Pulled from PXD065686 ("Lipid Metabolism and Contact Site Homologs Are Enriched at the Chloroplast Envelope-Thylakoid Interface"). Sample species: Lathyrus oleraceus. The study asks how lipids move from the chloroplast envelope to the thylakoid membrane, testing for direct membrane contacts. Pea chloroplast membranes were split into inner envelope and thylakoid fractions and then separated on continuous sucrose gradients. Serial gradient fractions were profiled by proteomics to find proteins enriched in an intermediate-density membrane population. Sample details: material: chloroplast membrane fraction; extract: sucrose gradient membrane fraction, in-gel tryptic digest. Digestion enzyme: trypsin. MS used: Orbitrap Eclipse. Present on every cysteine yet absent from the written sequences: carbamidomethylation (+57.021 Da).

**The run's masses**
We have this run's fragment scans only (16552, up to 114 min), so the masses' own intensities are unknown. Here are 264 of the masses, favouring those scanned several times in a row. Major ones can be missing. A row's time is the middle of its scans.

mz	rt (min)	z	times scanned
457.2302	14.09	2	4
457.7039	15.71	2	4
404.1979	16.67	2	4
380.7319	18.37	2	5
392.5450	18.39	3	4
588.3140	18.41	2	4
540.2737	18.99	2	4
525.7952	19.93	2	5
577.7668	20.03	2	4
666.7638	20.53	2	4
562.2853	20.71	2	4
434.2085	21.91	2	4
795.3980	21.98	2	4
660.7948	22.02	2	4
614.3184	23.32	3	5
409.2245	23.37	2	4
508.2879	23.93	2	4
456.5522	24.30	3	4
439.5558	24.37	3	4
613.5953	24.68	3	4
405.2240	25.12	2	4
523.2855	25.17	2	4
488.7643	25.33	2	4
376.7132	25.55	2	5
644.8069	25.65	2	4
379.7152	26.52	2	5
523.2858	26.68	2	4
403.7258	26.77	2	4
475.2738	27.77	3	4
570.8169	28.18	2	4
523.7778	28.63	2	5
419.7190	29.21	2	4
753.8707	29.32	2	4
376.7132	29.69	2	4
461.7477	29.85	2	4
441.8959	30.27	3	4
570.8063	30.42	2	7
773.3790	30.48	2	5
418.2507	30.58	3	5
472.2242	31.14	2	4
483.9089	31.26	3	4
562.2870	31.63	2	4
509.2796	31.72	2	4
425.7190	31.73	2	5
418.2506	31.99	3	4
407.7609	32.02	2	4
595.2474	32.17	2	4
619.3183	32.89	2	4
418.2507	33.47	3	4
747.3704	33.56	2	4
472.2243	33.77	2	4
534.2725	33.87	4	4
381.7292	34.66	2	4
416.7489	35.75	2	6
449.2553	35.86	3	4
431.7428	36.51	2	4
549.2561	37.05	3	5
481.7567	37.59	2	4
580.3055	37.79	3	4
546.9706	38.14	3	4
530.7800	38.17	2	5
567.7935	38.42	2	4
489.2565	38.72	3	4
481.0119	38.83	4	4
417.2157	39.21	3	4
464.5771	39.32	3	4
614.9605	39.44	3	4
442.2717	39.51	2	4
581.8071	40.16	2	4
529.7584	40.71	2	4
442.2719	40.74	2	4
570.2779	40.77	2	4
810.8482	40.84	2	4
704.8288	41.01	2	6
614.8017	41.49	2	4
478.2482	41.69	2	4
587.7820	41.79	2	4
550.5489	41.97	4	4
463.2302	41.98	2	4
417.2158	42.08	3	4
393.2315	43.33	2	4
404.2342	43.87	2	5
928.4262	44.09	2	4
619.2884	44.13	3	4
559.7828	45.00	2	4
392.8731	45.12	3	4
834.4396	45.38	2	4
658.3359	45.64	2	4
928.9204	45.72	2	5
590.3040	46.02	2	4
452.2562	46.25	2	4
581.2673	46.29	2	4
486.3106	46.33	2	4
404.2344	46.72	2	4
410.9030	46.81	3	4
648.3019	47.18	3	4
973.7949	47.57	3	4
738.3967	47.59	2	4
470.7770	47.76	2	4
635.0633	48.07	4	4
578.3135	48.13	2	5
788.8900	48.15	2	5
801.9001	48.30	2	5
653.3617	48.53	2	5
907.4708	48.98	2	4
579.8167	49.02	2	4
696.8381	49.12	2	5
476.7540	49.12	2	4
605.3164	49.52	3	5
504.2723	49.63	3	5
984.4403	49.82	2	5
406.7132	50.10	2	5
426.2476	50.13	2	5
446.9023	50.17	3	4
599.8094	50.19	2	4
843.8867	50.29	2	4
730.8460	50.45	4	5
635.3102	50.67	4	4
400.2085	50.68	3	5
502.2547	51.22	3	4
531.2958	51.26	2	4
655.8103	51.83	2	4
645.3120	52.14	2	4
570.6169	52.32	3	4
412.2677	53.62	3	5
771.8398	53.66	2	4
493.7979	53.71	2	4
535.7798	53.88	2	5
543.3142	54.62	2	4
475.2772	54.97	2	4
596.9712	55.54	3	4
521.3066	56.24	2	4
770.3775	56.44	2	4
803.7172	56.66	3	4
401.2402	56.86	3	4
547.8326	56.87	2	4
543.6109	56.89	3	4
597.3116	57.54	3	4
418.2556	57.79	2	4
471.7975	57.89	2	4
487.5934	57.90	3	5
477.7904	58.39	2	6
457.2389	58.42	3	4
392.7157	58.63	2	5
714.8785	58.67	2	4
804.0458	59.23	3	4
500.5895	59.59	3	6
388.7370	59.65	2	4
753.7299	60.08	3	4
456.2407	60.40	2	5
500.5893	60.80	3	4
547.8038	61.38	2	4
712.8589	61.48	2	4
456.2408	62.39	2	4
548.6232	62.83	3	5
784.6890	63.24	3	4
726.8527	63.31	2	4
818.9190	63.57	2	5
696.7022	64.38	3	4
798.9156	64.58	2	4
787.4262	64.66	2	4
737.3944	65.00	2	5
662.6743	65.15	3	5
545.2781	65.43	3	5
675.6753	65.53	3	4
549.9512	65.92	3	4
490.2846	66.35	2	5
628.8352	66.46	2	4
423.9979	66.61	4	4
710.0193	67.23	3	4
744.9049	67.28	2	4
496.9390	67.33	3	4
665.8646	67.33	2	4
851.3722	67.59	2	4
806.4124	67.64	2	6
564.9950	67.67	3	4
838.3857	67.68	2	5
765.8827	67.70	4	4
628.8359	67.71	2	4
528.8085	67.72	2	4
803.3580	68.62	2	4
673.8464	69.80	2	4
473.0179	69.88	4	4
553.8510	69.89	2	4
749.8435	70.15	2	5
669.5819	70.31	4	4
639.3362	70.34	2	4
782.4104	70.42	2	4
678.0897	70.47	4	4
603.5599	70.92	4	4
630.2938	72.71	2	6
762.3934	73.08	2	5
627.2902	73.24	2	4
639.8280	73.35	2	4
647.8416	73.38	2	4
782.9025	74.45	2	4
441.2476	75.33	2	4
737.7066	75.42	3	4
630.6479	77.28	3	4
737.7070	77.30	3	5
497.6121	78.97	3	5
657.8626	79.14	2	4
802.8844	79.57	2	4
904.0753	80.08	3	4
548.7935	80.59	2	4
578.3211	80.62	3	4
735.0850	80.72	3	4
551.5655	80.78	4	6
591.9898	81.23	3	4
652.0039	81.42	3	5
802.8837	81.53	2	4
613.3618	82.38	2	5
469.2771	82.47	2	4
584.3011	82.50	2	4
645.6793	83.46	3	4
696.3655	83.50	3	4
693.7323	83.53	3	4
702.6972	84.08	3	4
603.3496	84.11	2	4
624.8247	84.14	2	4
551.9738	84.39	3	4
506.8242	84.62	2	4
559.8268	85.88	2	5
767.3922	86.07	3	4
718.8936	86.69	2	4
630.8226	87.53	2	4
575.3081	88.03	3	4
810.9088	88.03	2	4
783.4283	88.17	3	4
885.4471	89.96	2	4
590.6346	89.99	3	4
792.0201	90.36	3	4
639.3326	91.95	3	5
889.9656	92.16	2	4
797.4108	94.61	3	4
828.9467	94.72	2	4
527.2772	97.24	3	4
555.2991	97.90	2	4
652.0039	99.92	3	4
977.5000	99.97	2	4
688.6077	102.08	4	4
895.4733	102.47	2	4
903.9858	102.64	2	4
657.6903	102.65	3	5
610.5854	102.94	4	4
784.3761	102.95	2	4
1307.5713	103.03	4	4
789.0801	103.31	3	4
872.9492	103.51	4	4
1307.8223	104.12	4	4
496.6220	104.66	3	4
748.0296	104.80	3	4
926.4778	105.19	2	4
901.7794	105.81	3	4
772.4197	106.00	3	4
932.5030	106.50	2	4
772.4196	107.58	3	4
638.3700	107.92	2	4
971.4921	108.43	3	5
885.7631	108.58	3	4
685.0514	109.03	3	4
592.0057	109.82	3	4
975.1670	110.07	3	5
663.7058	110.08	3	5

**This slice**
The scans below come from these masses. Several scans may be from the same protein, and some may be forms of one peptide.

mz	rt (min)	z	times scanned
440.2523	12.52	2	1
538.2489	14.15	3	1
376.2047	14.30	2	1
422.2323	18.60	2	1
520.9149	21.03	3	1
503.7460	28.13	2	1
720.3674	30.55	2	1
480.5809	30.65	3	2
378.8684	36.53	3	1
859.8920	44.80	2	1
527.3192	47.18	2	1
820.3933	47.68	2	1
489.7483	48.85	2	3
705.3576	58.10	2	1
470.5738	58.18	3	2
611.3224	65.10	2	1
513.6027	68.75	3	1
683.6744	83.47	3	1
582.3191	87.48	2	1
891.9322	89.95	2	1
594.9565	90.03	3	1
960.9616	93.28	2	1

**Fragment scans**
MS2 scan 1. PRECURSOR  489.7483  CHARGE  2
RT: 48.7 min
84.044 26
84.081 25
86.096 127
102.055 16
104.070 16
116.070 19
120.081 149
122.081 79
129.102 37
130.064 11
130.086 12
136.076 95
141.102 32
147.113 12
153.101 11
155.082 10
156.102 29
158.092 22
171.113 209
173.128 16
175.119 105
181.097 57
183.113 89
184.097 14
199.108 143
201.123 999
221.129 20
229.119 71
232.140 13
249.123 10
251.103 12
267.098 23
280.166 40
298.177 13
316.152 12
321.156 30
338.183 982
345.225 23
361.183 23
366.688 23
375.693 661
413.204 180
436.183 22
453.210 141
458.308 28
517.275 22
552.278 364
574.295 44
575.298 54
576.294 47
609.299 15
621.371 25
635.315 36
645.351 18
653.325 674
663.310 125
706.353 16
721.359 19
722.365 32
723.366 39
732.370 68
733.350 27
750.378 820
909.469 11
First choice: DLPTVDYR
ID confidence: very strong, 99%
Protein: Peptidase S49 domain-containing protein (KIW84_010733, A0A9D4YPC1)
Fragment assignments:
ion	m/z
y1+	175.119
y2+	338.183
y3+	453.210
y4+	552.278
y5+	653.325
y6+	750.378
y6++	375.693
b2+	229.119
y1-NH3+	158.092
y2-NH3+	321.156
y3-NH3+	436.183
y5-H2O+	635.315
y6-H2O+	732.370
y6-NH3+	733.350
y6-H2O++	366.688
a2+	201.123
a3+	298.177
int(PT-CO)	171.113
int(PT-H2O)	181.097
int(PT)	199.108
int(TVD)	316.152
int(PTVD)	413.204
imm. L/I	86.096
imm. Y	136.076

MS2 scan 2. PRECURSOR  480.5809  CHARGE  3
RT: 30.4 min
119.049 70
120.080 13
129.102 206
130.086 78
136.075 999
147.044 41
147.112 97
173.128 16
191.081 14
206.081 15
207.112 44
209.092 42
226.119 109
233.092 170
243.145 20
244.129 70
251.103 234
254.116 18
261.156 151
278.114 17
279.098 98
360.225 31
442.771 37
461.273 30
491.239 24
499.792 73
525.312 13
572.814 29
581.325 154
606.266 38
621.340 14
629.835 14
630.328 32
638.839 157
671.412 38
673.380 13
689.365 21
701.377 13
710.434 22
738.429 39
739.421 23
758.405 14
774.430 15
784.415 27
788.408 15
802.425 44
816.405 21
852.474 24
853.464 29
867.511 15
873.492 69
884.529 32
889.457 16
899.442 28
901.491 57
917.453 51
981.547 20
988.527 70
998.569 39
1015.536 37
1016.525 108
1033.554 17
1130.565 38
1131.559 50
First choice: YDYNGRPLTVNK
ID confidence: very strong, 99%
Protein: RRM domain-containing protein (KIW84_053485, A0A9D4WST4)
Fragment assignments:
ion	m/z
y1+	147.112
y2+	261.156
y3+	360.225
y4+	461.273
y6+	671.412
y8+	884.529
y8++	442.771
y9+	998.569
y9++	499.792
y10++	581.325
y11++	638.839
b2+	279.098
y1-H2O+	129.102
y1-NH3+	130.086
y2-H2O+	243.145
y2-NH3+	244.129
y8-NH3+	867.511
y9-NH3+	981.547
y10-NH3++	572.814
y11-H2O++	629.835
y11-NH3++	630.328
a2+	251.103
int(YN)	278.114
int(YNGR)	491.239
imm. Y	136.075

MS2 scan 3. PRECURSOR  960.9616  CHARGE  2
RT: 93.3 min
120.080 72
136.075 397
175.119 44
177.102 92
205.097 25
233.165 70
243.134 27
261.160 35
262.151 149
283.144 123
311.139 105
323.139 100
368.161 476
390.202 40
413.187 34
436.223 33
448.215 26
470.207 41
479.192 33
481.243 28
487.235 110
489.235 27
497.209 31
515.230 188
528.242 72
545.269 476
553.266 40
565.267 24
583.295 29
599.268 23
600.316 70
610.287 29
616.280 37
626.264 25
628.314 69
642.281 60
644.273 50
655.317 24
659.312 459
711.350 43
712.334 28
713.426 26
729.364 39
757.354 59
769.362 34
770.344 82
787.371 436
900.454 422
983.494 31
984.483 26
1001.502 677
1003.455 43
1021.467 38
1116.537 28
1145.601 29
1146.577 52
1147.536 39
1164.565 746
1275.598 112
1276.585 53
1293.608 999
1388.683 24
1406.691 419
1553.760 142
First choice: GFYFIEYTLQNPGESR
ID confidence: very strong, 99%
Protein: PsbP domain-containing protein 3 (KIW84_050260, A0A9D4WJ57)
Fragment assignments:
ion	m/z
y1+	175.119
y2+	262.151
y4+	448.215
y5+	545.269
y6+	659.312
y7+	787.371
y8+	900.454
y9+	1001.502
y10+	1164.565
y11+	1293.608
y12+	1406.691
y13+	1553.760
b2+	205.097
b3+	368.161
b4+	515.230
b5+	628.314
b6+	757.354
b8+	1021.467
y5-NH3+	528.242
y6-NH3+	642.281
y7-H2O+	769.362
y7-NH3+	770.344
y9-H2O+	983.494
y9-NH3+	984.483
y10-NH3+	1147.536
y11-H2O+	1275.598
y11-NH3+	1276.585
y12-H2O+	1388.683
b8-H2O+	1003.455
b9-H2O+	1116.537
a2+	177.102
a4+	487.235
a5+	600.316
a6+	729.364
int(FI-CO)	233.165
int(IE)	243.134
int(FI)	261.160
int(FY-CO)	283.144
int(FY)	311.139
int(FIE)	390.202
int(YFIE)	553.266
imm. F	120.080
imm. Y	136.075

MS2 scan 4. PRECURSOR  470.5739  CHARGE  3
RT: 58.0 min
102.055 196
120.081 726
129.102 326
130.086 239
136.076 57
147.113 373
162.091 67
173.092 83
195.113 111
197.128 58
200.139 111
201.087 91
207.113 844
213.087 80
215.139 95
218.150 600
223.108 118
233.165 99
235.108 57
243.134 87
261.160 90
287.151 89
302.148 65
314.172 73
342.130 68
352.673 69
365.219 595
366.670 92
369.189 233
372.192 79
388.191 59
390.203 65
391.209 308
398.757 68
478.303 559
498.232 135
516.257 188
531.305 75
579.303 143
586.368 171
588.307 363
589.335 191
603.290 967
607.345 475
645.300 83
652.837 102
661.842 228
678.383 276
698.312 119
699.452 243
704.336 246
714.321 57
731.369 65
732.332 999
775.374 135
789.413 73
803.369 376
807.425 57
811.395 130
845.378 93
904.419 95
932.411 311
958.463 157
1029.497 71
First choice: SFRPDEAELFAK
ID confidence: very strong, 99%
Protein: Peptidase S49 domain-containing protein (KIW84_010733, A0A9D4YPC1)
Fragment assignments:
ion	m/z
y1+	147.113
y2+	218.150
y3+	365.219
y4+	478.303
y5+	607.345
y6+	678.383
y7+	807.425
y10++	588.307
y11++	661.842
b2+	235.108
b3+	391.209
b5+	603.290
b5++	302.148
b6+	732.332
b6++	366.670
b7+	803.369
b8+	932.411
y1-H2O+	129.102
y1-NH3+	130.086
y2-H2O+	200.139
y5-H2O+	589.335
y7-H2O+	789.413
y10-H2O++	579.303
y11-H2O++	652.837
b6-H2O+	714.321
a2+	207.113
a6+	704.336
a7+	775.374
a8+	904.419
int(EA-CO)	173.092
int(EA)	201.087
int(PD)	213.087
int(EL-CO)	215.139
int(LF-CO)	233.165
int(EL)	243.134
int(LF)	261.160
int(AEL)	314.172
int(PDE)	342.130
int(RPD)	369.189
int(ELF-H2O)	372.192
int(ELF)	390.203
int(RPDE)	498.232
int(FRPD)	516.257
imm. E	102.055
imm. F	120.081

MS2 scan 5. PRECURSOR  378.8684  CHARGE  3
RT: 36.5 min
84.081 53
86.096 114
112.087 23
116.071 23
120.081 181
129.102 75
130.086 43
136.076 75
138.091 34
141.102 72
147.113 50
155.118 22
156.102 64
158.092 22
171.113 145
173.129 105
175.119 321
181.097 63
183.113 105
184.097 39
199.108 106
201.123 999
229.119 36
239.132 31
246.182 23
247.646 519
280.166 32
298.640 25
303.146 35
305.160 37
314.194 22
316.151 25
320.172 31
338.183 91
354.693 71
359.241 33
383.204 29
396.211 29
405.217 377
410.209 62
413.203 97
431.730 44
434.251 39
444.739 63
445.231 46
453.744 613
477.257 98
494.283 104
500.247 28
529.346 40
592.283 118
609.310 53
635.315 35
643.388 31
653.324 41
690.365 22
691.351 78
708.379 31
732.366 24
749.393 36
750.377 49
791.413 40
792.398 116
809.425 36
Compared with scan 1, the neutral mass is about 156.10 Da heavier. Recurring here: that scan's b2+ and y1+. Moved by the same mass, divided by the ion's charge: that scan's y2+ to 494.283 (y3+ here), y3+ to 609.310 (y4+ here), y4+ to 708.379 (y5+ here), y5+ to 809.425 (y6+ here), y6++ to 453.744 (y7++ here).
First choice: DLPTVDYRR
ID confidence: very strong, 99%
Protein: Peptidase S49 domain-containing protein (KIW84_010733, A0A9D4YPC1)
Fragment assignments:
ion	m/z
y1+	175.119
y3+	494.283
y3++	247.646
y4+	609.310
y4++	305.160
y5+	708.379
y5++	354.693
y6+	809.425
y6++	405.217
y7++	453.744
b2+	229.119
y1-NH3+	158.092
y2-NH3+	314.194
y3-NH3+	477.257
y3-NH3++	239.132
y4-NH3+	592.283
y5-H2O+	690.365
y5-NH3+	691.351
y6-H2O+	791.413
y6-NH3+	792.398
y6-H2O++	396.211
y7-H2O++	444.739
y7-NH3++	445.231
a2+	201.123
int(PT-CO)	171.113
int(PT-H2O)	181.097
int(PT)	199.108
int(TVD)	316.151
int(YR)	320.172
int(PTVD)	413.203
int(PTVDYR)	732.366
imm. L/I	86.096
imm. R-NH3	112.087
imm. Y	136.076

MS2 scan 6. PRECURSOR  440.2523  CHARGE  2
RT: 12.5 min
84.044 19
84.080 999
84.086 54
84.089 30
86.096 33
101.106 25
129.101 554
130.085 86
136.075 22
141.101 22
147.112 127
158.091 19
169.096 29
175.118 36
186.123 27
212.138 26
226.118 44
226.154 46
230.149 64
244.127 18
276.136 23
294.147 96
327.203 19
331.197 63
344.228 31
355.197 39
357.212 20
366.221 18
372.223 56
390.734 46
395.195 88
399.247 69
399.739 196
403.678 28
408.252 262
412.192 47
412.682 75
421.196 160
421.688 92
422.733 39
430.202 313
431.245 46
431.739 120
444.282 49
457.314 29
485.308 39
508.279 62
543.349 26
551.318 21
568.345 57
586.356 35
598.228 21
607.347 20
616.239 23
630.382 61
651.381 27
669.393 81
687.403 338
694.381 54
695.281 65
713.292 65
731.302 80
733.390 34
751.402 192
First choice: KGSVLTM[Oxidation]K
ID confidence: very strong, 99%
Protein: Peptidase S49 domain-containing protein (KIW84_010733, A0A9D4YPC1)
Fragment assignments:
ion	m/z
y1+	147.112
y2+	294.147
y3+	395.195
y4+	508.279
y5+	607.347
y6+	694.381
y7+	751.402
b2+	186.123
b4+	372.223
b5+	485.308
b6+	586.356
b7+	733.390
y1-H2O+	129.101
y1-NH3+	130.085
y2-CH4SO+	230.149
y2-H2O+	276.136
y3-CH4SO+	331.197
y4-CH4SO+	444.282
y5-CH4SO+	543.349
y6-CH4SO+	630.382
y7-CH4SO+	687.403
b2-NH3+	169.096
b4-NH3+	355.197
b6-H2O+	568.345
b7-CH4SO+	669.393
a1+	101.106
a4+	344.228
a5+	457.314
parent-CH4SO++	408.252
parent-H2O++	431.245
parent-NH3++	431.739
int(GSV-H2O)	226.118
int(GSV)	244.127
int(GSVL)	357.212
imm. K-NH3	84.080
imm. L/I	86.096

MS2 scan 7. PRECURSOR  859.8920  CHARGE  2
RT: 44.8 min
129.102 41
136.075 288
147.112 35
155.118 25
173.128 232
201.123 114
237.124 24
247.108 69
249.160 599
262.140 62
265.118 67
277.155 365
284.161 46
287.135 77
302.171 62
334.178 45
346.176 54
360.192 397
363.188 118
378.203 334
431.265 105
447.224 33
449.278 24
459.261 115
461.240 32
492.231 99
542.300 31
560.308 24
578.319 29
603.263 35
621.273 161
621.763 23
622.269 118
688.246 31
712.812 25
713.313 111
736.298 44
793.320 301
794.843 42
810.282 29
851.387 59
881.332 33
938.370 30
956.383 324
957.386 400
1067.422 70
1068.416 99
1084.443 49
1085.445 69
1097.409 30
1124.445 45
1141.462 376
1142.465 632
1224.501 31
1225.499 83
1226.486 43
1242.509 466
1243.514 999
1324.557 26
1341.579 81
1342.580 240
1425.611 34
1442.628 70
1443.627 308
First choice: LYTVTGQYGDEETDK
ID confidence: very strong, 99%
Protein: PsbP domain-containing protein 3 (KIW84_050260, A0A9D4WJ57)
Fragment assignments:
ion	m/z
y1+	147.112
y2+	262.140
y3+	363.188
y4+	492.231
y5+	621.273
y6+	736.298
y7+	793.320
y8+	956.383
y9+	1084.443
y10+	1141.462
y11+	1242.509
y11++	621.763
y12+	1341.579
y13+	1442.628
b2+	277.155
b3+	378.203
b5+	578.319
y1-H2O+	129.102
y5-H2O+	603.263
y8-H2O+	938.370
y9-NH3+	1067.422
y10-NH3+	1124.445
y11-H2O+	1224.501
y12-NH3+	1324.557
y13-NH3+	1425.611
y13-H2O++	712.812
y14-NH3++	794.843
b3-H2O+	360.192
b4-H2O+	459.261
b5-H2O+	560.308
a2+	249.160
int(TV-CO)	173.128
int(TV)	201.123
int(YT-CO)	237.124
int(YT-H2O)	247.108
int(YT)	265.118
int(TVT-H2O)	284.161
int(TGQ)	287.135
int(TVT)	302.171
imm. Y	136.075

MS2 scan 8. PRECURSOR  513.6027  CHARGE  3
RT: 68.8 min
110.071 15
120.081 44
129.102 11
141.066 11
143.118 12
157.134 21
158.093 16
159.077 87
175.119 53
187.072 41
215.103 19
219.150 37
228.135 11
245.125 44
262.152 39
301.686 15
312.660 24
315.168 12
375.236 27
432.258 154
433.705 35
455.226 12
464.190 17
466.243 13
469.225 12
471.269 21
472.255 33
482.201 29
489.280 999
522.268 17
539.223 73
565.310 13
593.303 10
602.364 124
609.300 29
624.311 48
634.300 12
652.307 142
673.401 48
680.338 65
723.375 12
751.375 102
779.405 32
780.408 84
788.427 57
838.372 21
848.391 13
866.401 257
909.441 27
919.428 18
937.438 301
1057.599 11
First choice: DAASHGLVDAIGGLSR
ID confidence: very strong, 99%
Protein: Peptidase S49 domain-containing protein (KIW84_010733, A0A9D4YPC1)
Fragment assignments:
ion	m/z
y1+	175.119
y2+	262.152
y3+	375.236
y4+	432.258
y5+	489.280
y6+	602.364
y6++	301.686
y7+	673.401
y8+	788.427
y11+	1057.599
b2+	187.072
b5+	482.201
b6+	539.223
b7+	652.307
b8+	751.375
b9+	866.401
b9++	433.705
b10+	937.438
b10++	469.225
y1-NH3+	158.093
y2-NH3+	245.125
y5-H2O+	471.269
y5-NH3+	472.255
b5-H2O+	464.190
b7-H2O+	634.300
b9-H2O+	848.391
b10-H2O+	919.428
a2+	159.077
a7+	624.311
a10+	909.441
int(VD)	215.103
int(IGG)	228.135
int(GGLS)	315.168
imm. H	110.071

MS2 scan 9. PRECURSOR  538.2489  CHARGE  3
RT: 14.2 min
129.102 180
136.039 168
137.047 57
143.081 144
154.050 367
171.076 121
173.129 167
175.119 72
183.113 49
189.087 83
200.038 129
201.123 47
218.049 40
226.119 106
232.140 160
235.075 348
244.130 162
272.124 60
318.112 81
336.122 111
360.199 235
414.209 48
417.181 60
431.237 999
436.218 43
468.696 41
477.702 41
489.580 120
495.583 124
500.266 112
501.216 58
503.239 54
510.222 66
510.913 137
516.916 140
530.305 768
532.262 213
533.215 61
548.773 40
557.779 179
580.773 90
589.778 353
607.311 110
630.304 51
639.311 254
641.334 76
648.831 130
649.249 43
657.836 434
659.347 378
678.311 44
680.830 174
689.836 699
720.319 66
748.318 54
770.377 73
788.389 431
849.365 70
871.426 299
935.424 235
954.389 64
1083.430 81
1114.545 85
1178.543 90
First choice: SM[Oxidation]TVDKM[Oxidation]EEVAQGR
ID confidence: very strong, 99%
Protein: Peptidase S49 domain-containing protein (KIW84_010733, A0A9D4YPC1)
Fragment assignments:
ion	m/z
y1+	175.119
y2+	232.140
y3+	360.199
y4+	431.237
y5+	530.305
y6+	659.347
y7+	788.389
y8+	935.424
y9++	532.262
y10+	1178.543
y10++	589.778
y11++	639.311
y12++	689.836
b2+	235.075
b3+	336.122
b6+	678.311
b8+	954.389
b8++	477.702
b9+	1083.430
y4-NH3+	414.209
y6-H2O+	641.334
y7-H2O+	770.377
y8-CH4SO+	871.426
y9-CH4SO++	500.266
y10-CH4SO+	1114.545
y10-CH4SO++	557.779
y10-H2O++	580.773
y11-CH4SO++	607.311
y11-H2O++	630.304
y12-CH4SO++	657.836
y12-H2O++	680.830
b2-CH4SO+	171.076
b3-CH4SO+	272.124
b3-H2O+	318.112
b4-H2O+	417.181
b8-H2O++	468.696
b9-H2O++	533.215
parent-CH4SO+++	516.916
int(TV-CO)	173.129
int(TV-H2O)	183.113
int(TV)	201.123
int(DK)	244.130

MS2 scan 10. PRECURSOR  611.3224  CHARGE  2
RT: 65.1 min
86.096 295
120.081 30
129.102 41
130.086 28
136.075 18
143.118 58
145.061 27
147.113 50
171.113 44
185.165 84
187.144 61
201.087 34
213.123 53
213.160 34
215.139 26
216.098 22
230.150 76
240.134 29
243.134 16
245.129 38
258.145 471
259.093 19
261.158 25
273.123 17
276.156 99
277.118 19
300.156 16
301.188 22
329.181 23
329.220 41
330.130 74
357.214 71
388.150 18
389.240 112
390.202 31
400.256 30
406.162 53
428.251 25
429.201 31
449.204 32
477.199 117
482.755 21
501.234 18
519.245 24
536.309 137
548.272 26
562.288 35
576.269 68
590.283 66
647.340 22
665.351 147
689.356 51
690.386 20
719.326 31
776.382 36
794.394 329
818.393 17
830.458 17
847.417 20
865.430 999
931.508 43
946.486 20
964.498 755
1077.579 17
First choice: SGIVAEEFIEK
ID confidence: very strong, 99%
Protein: Peptidase S49 domain-containing protein (KIW84_010733, A0A9D4YPC1)
Fragment assignments:
ion	m/z
y1+	147.113
y2+	276.156
y3+	389.240
y4+	536.309
y5+	665.351
y6+	794.394
y7+	865.430
y8+	964.498
y8++	482.755
y9+	1077.579
b2+	145.061
b3+	258.145
b4+	357.214
b5+	428.251
b9+	946.486
y1-H2O+	129.102
y1-NH3+	130.086
y5-H2O+	647.340
y6-H2O+	776.382
y7-H2O+	847.417
b3-H2O+	240.134
a3+	230.150
a4+	329.220
a5+	400.256
int(GI-CO)	143.118
int(GI)	171.113
int(IV-CO)	185.165
int(AE)	201.087
int(IV)	213.160
int(IE-CO)	215.139
int(IE)	243.134
int(EE)	259.093
int(FI)	261.158
int(EF)	277.118
int(VAE)	300.156
int(AEE)	330.130
int(EEF-H2O)	388.150
int(EFI)	390.202
int(EEF)	406.162
int(VAEE)	429.201
int(AEEF)	477.199
int(EEFI)	519.245
imm. L/I	86.096
imm. F	120.081

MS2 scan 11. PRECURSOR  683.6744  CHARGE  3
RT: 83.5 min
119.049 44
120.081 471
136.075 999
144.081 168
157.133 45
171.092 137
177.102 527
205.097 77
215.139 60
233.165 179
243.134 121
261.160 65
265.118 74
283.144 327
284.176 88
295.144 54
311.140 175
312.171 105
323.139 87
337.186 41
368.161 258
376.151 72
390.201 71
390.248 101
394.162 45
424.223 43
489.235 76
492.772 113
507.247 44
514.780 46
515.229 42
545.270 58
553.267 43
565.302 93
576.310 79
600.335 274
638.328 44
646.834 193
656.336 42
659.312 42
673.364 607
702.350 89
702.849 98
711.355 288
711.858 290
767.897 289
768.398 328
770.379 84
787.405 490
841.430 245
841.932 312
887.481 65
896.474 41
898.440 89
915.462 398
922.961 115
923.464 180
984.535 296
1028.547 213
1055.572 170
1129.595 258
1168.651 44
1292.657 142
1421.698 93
Compared with scan 3, the neutral mass is about 128.09 Da heavier. Recurring here: scan 3's b2+, b3+ and b4+. Moved by the same mass: that scan's y2+ to 390.248 (y3+ here), y4+ to 576.310 (y5+ here), y5+ to 673.364 (y6+ here), y6+ to 787.405 (y7+ here), y7+ to 915.462 (y8+ here).
First choice: GFYFIEYTLQNPGESRK
ID confidence: very strong, 99%
Protein: PsbP domain-containing protein 3 (KIW84_050260, A0A9D4WJ57)
Fragment assignments:
ion	m/z
y3+	390.248
y5+	576.310
y6+	673.364
y6++	337.186
y7+	787.405
y8+	915.462
y9+	1028.547
y9++	514.780
y10+	1129.595
y10++	565.302
y11+	1292.657
y11++	646.834
y12+	1421.698
y12++	711.355
y13++	767.897
y14++	841.430
y15++	922.961
b2+	205.097
b3+	368.161
b4+	515.229
y6-NH3+	656.336
y7-NH3+	770.379
y8-NH3+	898.440
y12-H2O++	702.350
a2+	177.102
int(TL)	215.139
int(FI-CO)	233.165
int(IE)	243.134
int(FI)	261.160
int(YT)	265.118
int(FY-CO)	283.144
int(FY)	311.140
int(EYT-H2O)	376.151
int(FIE)	390.201
int(EYT)	394.162
int(YFI)	424.223
int(IEYT)	507.247
int(YFIE)	553.267
imm. F	120.081
imm. Y	136.075
y12-H2O++ iso1	702.849
y12++ iso1	711.858
y13++ iso1	768.398
y14++ iso1	841.932
y15++ iso1	923.464

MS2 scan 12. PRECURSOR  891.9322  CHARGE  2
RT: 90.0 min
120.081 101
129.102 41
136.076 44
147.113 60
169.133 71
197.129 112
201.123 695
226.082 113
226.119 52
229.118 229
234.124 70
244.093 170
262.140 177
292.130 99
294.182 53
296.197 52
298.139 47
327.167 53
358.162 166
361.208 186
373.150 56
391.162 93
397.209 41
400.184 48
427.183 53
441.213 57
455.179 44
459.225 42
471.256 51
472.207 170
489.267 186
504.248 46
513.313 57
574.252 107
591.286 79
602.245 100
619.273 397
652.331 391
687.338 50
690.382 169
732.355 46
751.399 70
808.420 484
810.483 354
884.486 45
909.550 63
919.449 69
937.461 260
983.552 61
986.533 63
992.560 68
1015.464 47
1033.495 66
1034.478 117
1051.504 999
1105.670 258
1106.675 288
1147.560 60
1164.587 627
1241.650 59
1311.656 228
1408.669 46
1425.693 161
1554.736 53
First choice: DIENFINEGVYQVDK
ID confidence: very strong, 99%
Protein: Peptidase S49 domain-containing protein (KIW84_010733, A0A9D4YPC1)
Fragment assignments:
ion	m/z
y1+	147.113
y2+	262.140
y3+	361.208
y4+	489.267
y5+	652.331
y6+	751.399
y7+	808.420
y8+	937.461
y9+	1051.504
y10+	1164.587
y11+	1311.656
y12+	1425.693
y13+	1554.736
b2+	229.118
b3+	358.162
b4+	472.207
b5+	619.273
b6+	732.355
y1-H2O+	129.102
y4-H2O+	471.256
y8-H2O+	919.449
y9-H2O+	1033.495
y9-NH3+	1034.478
y10-NH3+	1147.560
y12-NH3+	1408.669
b4-NH3+	455.179
b5-NH3+	602.245
a2+	201.123
int(EN-H2O)	226.082
int(EN)	244.093
int(YQ)	292.130
int(ENF-H2O)	373.150
int(ENF)	391.162
int(NEGV)	400.184
int(IENF)	504.248
imm. F	120.081
imm. Y	136.076

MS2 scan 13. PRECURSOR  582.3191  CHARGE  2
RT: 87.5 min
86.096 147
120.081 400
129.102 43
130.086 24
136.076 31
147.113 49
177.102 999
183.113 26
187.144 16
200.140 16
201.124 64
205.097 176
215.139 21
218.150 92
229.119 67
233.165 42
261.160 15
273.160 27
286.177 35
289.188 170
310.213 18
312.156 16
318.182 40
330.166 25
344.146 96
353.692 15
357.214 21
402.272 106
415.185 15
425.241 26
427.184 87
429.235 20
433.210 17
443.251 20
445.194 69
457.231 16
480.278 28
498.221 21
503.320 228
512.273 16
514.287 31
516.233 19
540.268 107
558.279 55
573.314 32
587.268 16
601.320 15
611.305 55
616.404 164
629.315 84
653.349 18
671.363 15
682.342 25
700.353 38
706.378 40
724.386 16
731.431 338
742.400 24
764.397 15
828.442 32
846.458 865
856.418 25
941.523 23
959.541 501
First choice: GFLDDITLAAK
ID confidence: very strong, 99%
Protein: Chloroplast lumen common family protein (KIW84_052083, A0A9D4WP59)
Fragment assignments:
ion	m/z
y1+	147.113
y2+	218.150
y3+	289.188
y4+	402.272
y5+	503.320
y6+	616.404
y7+	731.431
y8+	846.458
y9+	959.541
y9++	480.278
b2+	205.097
b3+	318.182
b4+	433.210
y1-H2O+	129.102
y1-NH3+	130.086
y2-H2O+	200.140
y2-NH3+	201.124
y7-H2O++	357.214
y8-H2O+	828.442
a2+	177.102
parent-H2O++	573.314
int(IT-CO)	187.144
int(IT)	215.139
int(LD)	229.119
int(FL-CO)	233.165
int(FL)	261.160
int(TLA)	286.177
int(DIT-H2O)	312.156
int(DIT)	330.166
int(LDD)	344.146
int(DITL)	443.251
int(DDIT)	445.194
int(LDDI)	457.231
imm. L/I	86.096
imm. F	120.081

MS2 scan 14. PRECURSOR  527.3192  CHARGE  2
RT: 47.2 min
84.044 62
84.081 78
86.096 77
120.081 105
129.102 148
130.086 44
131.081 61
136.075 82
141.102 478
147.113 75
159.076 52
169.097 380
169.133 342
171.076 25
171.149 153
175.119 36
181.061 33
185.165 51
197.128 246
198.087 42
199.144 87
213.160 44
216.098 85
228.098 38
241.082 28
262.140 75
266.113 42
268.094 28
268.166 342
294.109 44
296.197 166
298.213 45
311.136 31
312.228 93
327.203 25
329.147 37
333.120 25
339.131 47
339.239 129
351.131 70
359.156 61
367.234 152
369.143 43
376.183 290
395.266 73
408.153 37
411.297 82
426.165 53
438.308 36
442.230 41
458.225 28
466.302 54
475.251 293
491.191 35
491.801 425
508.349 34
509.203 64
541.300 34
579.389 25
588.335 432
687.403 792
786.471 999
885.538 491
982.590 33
First choice: APVVVLVNDK
ID confidence: very strong, 99%
Protein: C-terminal processing peptidase (KIW84_071701, A0A9D4VIZ7)
Fragment assignments:
ion	m/z
y1+	147.113
y2+	262.140
y3+	376.183
y4+	475.251
y5+	588.335
y6+	687.403
y7+	786.471
y8+	885.538
y9+	982.590
y9++	491.801
b2+	169.097
b3+	268.166
b4+	367.234
b5+	466.302
b6+	579.389
y1-H2O+	129.102
y1-NH3+	130.086
y3-NH3+	359.156
y4-NH3+	458.225
a2+	141.102
a4+	339.239
a5+	438.308
int(PV-CO)	169.133
int(VV-CO)	171.149
int(VL-CO)	185.165
int(PV)	197.128
int(VV)	199.144
int(VL)	213.160
int(PVV)	296.197
int(VVV)	298.213
int(VVL)	312.228
int(LVN)	327.203
int(VND)	329.147
int(PVVV)	395.266
int(VVVL)	411.297
int(LVND)	442.230
int(PVVVL)	508.349
imm. K-NH3	84.081
imm. L/I	86.096

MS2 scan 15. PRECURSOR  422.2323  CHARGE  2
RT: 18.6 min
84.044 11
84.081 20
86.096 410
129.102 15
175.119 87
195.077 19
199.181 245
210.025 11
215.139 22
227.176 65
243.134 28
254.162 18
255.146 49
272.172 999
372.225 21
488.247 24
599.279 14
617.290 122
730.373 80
First choice: ILETDPR
ID confidence: very strong, 99%
Protein: Chloroplast lumen common family protein (KIW84_052083, A0A9D4WP59)
Fragment assignments:
ion	m/z
y1+	175.119
y2+	272.172
y4+	488.247
y5+	617.290
y6+	730.373
b2+	227.176
y2-H2O+	254.162
y2-NH3+	255.146
y5-H2O+	599.279
a2+	199.181
int(LE-CO)	215.139
int(LE)	243.134
imm. E-H2O	84.044
imm. L/I	86.096

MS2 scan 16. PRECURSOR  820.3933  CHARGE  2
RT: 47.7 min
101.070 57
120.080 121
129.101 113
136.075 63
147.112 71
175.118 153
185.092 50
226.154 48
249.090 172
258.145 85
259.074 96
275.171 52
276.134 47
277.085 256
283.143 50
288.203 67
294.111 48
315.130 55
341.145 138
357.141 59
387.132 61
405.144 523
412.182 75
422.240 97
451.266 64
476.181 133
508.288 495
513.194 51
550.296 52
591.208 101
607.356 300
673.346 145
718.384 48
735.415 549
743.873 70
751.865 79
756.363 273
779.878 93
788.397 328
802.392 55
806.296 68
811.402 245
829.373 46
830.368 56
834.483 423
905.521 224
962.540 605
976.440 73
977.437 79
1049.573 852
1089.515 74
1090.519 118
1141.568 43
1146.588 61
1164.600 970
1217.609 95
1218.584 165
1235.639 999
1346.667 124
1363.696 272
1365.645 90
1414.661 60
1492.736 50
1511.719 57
First choice: M[Oxidation]EQADSGAVQVGYIR
ID confidence: very strong, 99%
Protein: C-terminal processing peptidase (KIW84_071701, A0A9D4VIZ7)
Fragment assignments:
ion	m/z
y1+	175.118
y2+	288.203
y3+	451.266
y4+	508.288
y5+	607.356
y6+	735.415
y7+	834.483
y8+	905.521
y9+	962.540
y10+	1049.573
y11+	1164.600
y12+	1235.639
y13+	1363.696
y14+	1492.736
b2+	277.085
b3+	405.144
b4+	476.181
b5+	591.208
b8+	806.296
y6-NH3+	718.384
y11-H2O+	1146.588
y13-NH3+	1346.667
y13-H2O++	673.346
b2-H2O+	259.074
b3-CH4SO+	341.145
b3-H2O+	387.132
b4-CH4SO+	412.182
a2+	249.090
parent-CH4SO++	788.397
int(QAD)	315.130
imm. Q	101.070
imm. Y	136.075

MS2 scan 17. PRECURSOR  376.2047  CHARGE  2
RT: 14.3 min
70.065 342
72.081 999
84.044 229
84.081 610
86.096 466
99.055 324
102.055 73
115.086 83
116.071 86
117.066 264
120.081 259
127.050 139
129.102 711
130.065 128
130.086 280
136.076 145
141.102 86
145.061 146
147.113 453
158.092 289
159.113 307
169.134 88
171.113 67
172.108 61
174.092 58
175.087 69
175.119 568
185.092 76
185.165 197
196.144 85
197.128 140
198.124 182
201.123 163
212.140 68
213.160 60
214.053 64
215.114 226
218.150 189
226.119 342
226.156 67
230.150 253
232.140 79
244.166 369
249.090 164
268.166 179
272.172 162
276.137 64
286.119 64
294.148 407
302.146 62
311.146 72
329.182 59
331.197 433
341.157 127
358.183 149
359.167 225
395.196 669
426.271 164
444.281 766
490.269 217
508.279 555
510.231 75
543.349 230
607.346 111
Against scan 6, this peptide measures about 128.10 Da lighter. The peaks in common include that scan's y1+, y2+, y3+, y4+ and y5+.
First choice: GSVLTM[Oxidation]K
ID confidence: very strong, 99%
Protein: Peptidase S49 domain-containing protein (KIW84_010733, A0A9D4YPC1)
Fragment assignments:
ion	m/z
y1+	147.113
y2+	294.148
y3+	395.196
y4+	508.279
y5+	607.346
b2+	145.061
y1-H2O+	129.102
y1-NH3+	130.086
y2-CH4SO+	230.150
y2-H2O+	276.137
y3-CH4SO+	331.197
y4-CH4SO+	444.281
y4-H2O+	490.269
y5-CH4SO+	543.349
b2-H2O+	127.050
b3-H2O+	226.119
a2+	117.066
imm. V	72.081
imm. K-NH3	84.081
imm. L/I	86.096

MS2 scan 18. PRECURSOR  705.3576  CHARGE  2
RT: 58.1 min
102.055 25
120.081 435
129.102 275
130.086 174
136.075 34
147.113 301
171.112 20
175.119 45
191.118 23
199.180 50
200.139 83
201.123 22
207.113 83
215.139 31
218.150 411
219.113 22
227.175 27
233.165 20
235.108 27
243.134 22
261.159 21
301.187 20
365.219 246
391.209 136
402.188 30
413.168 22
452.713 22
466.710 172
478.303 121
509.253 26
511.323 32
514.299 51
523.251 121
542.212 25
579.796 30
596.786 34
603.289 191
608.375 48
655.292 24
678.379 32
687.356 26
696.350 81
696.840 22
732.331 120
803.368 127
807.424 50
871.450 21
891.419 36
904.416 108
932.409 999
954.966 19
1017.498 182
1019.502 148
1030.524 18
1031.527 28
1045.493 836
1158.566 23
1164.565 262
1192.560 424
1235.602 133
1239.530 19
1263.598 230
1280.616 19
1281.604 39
The same neutral mass as scan 4, at another charge and at about the same time. Shared peaks include that scan's b7+, b8+, y1+, y2+, y3+, y4+, y6+ and y7+.
First choice: SFRPDEAELFAK
ID confidence: very strong, 99%
Protein: Peptidase S49 domain-containing protein (KIW84_010733, A0A9D4YPC1)
Fragment assignments:
ion	m/z
y1+	147.113
y2+	218.150
y3+	365.219
y4+	478.303
y6+	678.379
y7+	807.424
y9+	1019.502
b2+	235.108
b3+	391.209
b5+	603.289
b6+	732.331
b7+	803.368
b7++	402.188
b8+	932.409
b8++	466.710
b9+	1045.493
b9++	523.251
b10+	1192.560
b10++	596.786
b11+	1263.598
y1-H2O+	129.102
y1-NH3+	130.086
y2-H2O+	200.139
y2-NH3+	201.123
y10-NH3++	579.796
a2+	207.113
a8+	904.416
a9+	1017.498
a10+	1164.565
a11+	1235.602
parent-H2O++	696.350
parent-NH3++	696.840
int(FA-CO)	191.118
int(EL-CO)	215.139
int(FA)	219.113
int(LF-CO)	233.165
int(EL)	243.134
int(LF)	261.159
int(PDEA)	413.168
int(PDEAE)	542.212
int(PDEAEL)	655.292
imm. E	102.055
imm. F	120.081

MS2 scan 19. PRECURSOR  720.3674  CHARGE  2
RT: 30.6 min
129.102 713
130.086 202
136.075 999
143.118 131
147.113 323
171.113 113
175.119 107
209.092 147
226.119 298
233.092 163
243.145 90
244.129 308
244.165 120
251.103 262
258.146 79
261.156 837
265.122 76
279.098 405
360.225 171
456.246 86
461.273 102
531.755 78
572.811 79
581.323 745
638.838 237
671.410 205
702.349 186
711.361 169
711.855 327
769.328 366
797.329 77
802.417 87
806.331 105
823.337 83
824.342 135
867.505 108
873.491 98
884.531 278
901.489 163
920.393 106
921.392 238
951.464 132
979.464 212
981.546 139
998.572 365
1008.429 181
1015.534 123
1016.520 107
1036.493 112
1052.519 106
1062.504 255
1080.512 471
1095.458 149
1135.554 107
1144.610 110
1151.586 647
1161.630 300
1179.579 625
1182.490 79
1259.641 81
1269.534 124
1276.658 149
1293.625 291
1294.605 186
The same neutral mass as scan 2, at another charge and at about the same time. The peaks in common include that scan's y2+, y3+, y4+, y6+, y8+, y9+, y10++ and y11++.
First choice: YDYNGRPLTVNK
ID confidence: very strong, 99%
Protein: RRM domain-containing protein (KIW84_053485, A0A9D4WST4)
Fragment assignments:
ion	m/z
y1+	147.113
y2+	261.156
y3+	360.225
y4+	461.273
y6+	671.410
y8+	884.531
y9+	998.572
y10+	1161.630
y10++	581.323
y11+	1276.658
y11++	638.838
b2+	279.098
b6+	769.328
b8+	979.464
b9+	1080.512
b10+	1179.579
b11+	1293.625
y1-H2O+	129.102
y1-NH3+	130.086
y2-H2O+	243.145
y2-NH3+	244.129
y8-NH3+	867.505
y9-NH3+	981.546
y10-NH3+	1144.610
y10-NH3++	572.811
y11-NH3+	1259.641
b9-H2O+	1062.504
b9-H2O++	531.755
a2+	251.103
a8+	951.464
a9+	1052.519
a10+	1151.586
parent-H2O++	711.361
parent-NH3++	711.855
imm. Y	136.075

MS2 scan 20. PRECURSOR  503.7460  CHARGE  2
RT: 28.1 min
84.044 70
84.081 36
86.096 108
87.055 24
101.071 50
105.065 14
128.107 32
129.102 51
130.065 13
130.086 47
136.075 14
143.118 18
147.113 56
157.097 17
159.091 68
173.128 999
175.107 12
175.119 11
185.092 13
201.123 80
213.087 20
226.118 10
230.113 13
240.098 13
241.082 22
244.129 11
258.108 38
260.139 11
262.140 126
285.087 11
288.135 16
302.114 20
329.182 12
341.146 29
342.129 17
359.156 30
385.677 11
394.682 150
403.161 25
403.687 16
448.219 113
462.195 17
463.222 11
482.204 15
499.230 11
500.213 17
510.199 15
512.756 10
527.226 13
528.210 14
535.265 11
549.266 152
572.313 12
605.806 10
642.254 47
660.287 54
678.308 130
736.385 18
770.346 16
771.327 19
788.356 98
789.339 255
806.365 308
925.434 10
First choice: SIQETWDK
ID confidence: very strong, 99%
Protein: Cyanobacterial aminoacyl-tRNA synthetase CAAD domain-containing protein (KIW84_045588, A0A9D4XJG1)
Fragment assignments:
ion	m/z
y1+	147.113
y2+	262.140
y3+	448.219
y4+	549.266
y5+	678.308
y6+	806.365
y6++	403.687
b2+	201.123
b3+	329.182
y1-H2O+	129.102
y1-NH3+	130.086
y2-H2O+	244.129
y6-H2O+	788.356
y6-NH3+	789.339
y6-H2O++	394.682
a2+	173.128
int(QE-CO)	230.113
int(QE-H2O)	240.098
int(QE)	258.108
int(TW-CO)	260.139
int(TW)	288.135
int(WD)	302.114
int(QET-H2O)	341.146
int(QET)	359.156
int(TWD)	403.161
imm. E-H2O	84.044
imm. K-NH3	84.081
imm. L/I	86.096
imm. Q	101.071
imm. W	159.091

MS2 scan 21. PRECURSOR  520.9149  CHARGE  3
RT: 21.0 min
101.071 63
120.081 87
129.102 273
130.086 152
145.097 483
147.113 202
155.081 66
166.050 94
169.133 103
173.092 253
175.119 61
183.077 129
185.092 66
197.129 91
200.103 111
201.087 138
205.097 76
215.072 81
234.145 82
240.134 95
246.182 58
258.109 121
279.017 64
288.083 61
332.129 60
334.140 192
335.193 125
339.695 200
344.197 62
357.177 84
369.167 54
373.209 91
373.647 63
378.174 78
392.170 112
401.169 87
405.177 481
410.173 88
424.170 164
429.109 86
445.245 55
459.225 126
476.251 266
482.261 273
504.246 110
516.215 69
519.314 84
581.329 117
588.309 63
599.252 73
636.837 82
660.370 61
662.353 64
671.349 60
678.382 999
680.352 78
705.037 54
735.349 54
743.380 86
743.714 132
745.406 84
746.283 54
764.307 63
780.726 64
First choice: EKM[Oxidation]EM[Oxidation]TTPVFTSK
ID confidence: very strong, 99%
Protein: Heme-binding-like protein At3g10130, chloroplastic (KIW84_031328, A0A9D4XRL3)
Fragment assignments:
ion	m/z
y1+	147.113
y2+	234.145
y3+	335.193
y4+	482.261
y5+	581.329
y6+	678.382
y6++	339.695
b3+	405.177
y1-H2O+	129.102
y1-NH3+	130.086
y6-H2O+	660.370
b2-H2O+	240.134
b4-H2O+	516.215
b5-H2O++	332.129
int(PVF)	344.197
int(TPVF)	445.245
imm. F	120.081

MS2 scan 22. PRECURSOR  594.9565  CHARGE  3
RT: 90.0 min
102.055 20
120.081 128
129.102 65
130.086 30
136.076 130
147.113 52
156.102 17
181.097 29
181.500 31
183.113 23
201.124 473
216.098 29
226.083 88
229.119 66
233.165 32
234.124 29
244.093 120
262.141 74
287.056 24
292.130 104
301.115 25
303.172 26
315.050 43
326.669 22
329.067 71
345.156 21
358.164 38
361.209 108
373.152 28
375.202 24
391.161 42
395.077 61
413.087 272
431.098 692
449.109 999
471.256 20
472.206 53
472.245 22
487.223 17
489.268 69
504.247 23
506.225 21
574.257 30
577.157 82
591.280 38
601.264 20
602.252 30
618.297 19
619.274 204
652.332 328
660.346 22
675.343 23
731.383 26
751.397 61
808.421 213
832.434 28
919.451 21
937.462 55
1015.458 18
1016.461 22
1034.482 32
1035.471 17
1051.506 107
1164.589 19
Same neutral mass as scan 12, at another charge and at about the same time. Recurring here: scan 12's y3+, y4+, y5+, y6+, y7+, y8+, y9+ and y10+.
First choice: DIENFINEGVYQVDK
ID confidence: very strong, 99%
Protein: Peptidase S49 domain-containing protein (KIW84_010733, A0A9D4YPC1)
Fragment assignments:
ion	m/z
y1+	147.113
y2+	262.141
y3+	361.209
y4+	489.268
y5+	652.332
y5++	326.669
y6+	751.397
y7+	808.421
y8+	937.462
y9+	1051.506
y10+	1164.589
b2+	229.119
b3+	358.164
b4+	472.206
b5+	619.274
y1-H2O+	129.102
y1-NH3+	130.086
y4-H2O+	471.256
y4-NH3+	472.245
y8-H2O+	919.451
y9-NH3+	1034.482
b5-H2O+	601.264
b5-NH3+	602.252
a2+	201.124
a5+	591.280
int(EN-CO)	216.098
int(EN-H2O)	226.083
int(EN)	244.093
int(YQ)	292.130
int(NEG)	301.115
int(ENF-H2O)	373.152
int(NFI)	375.202
int(ENF)	391.161
int(IENF)	504.247
int(YQVD)	506.225
imm. E	102.055
imm. F	120.081
imm. Y	136.076

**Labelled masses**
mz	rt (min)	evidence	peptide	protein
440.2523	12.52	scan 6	KGSVLTM[Oxidation]K	Peptidase S49 domain-containing protein (A0A9D4YPC1)
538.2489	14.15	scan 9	SM[Oxidation]TVDKM[Oxidation]EEVAQGR	Peptidase S49 domain-containing protein (A0A9D4YPC1)
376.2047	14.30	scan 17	GSVLTM[Oxidation]K	Peptidase S49 domain-containing protein (A0A9D4YPC1)
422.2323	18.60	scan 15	ILETDPR	Chloroplast lumen common family protein (A0A9D4WP59)
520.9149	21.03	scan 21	EKM[Oxidation]EM[Oxidation]TTPVFTSK	Heme-binding-like protein At3g10130, chloroplastic (A0A9D4XRL3)
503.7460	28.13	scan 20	SIQETWDK	Cyanobacterial aminoacyl-tRNA synthetase CAAD domain-containing protein (A0A9D4XJG1)
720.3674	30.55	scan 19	YDYNGRPLTVNK	RRM domain-containing protein (A0A9D4WST4)
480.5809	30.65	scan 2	YDYNGRPLTVNK	RRM domain-containing protein (A0A9D4WST4)
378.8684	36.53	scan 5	DLPTVDYRR	Peptidase S49 domain-containing protein (A0A9D4YPC1)
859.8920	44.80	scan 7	LYTVTGQYGDEETDK	PsbP domain-containing protein 3 (A0A9D4WJ57)
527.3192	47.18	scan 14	APVVVLVNDK	C-terminal processing peptidase (A0A9D4VIZ7)
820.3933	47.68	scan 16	M[Oxidation]EQADSGAVQVGYIR	C-terminal processing peptidase (A0A9D4VIZ7)
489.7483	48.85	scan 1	DLPTVDYR	Peptidase S49 domain-containing protein (A0A9D4YPC1)
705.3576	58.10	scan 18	SFRPDEAELFAK	Peptidase S49 domain-containing protein (A0A9D4YPC1)
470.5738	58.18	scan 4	SFRPDEAELFAK	Peptidase S49 domain-containing protein (A0A9D4YPC1)
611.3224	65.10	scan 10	SGIVAEEFIEK	Peptidase S49 domain-containing protein (A0A9D4YPC1)
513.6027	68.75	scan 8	DAASHGLVDAIGGLSR	Peptidase S49 domain-containing protein (A0A9D4YPC1)
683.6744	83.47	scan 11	GFYFIEYTLQNPGESRK	PsbP domain-containing protein 3 (A0A9D4WJ57)
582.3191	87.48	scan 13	GFLDDITLAAK	Chloroplast lumen common family protein (A0A9D4WP59)
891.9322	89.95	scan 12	DIENFINEGVYQVDK	Peptidase S49 domain-containing protein (A0A9D4YPC1)
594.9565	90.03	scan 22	DIENFINEGVYQVDK	Peptidase S49 domain-containing protein (A0A9D4YPC1)
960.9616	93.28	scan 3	GFYFIEYTLQNPGESR	PsbP domain-containing protein 3 (A0A9D4WJ57)

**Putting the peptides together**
- Scans 1, 4, 5, 6, 8, 9, 10, 12, 17, 18 and 22: 9 peptides of Peptidase S49 domain-containing protein (KIW84_010733, A0A9D4YPC1). These scans cover residues 128-135, 309-323, 354-362, 401-411, 525-536, 554-567 and 573-588 of its 680 residues.
- Scans 3, 7 and 11: 3 peptides of PsbP domain-containing protein 3 (KIW84_050260, A0A9D4WJ57). These scans cover residues 180-196 and 213-227 of its 243 residues.
- Scans 13 and 15: 2 peptides of Chloroplast lumen common family protein (KIW84_052083, A0A9D4WP59). These scans cover residues 131-137 and 319-329 of its 348 residues.
- Scans 14 and 16: 2 peptides of C-terminal processing peptidase (KIW84_071701, A0A9D4VIZ7). These scans cover residues 274-288 and 368-377 of its 466 residues.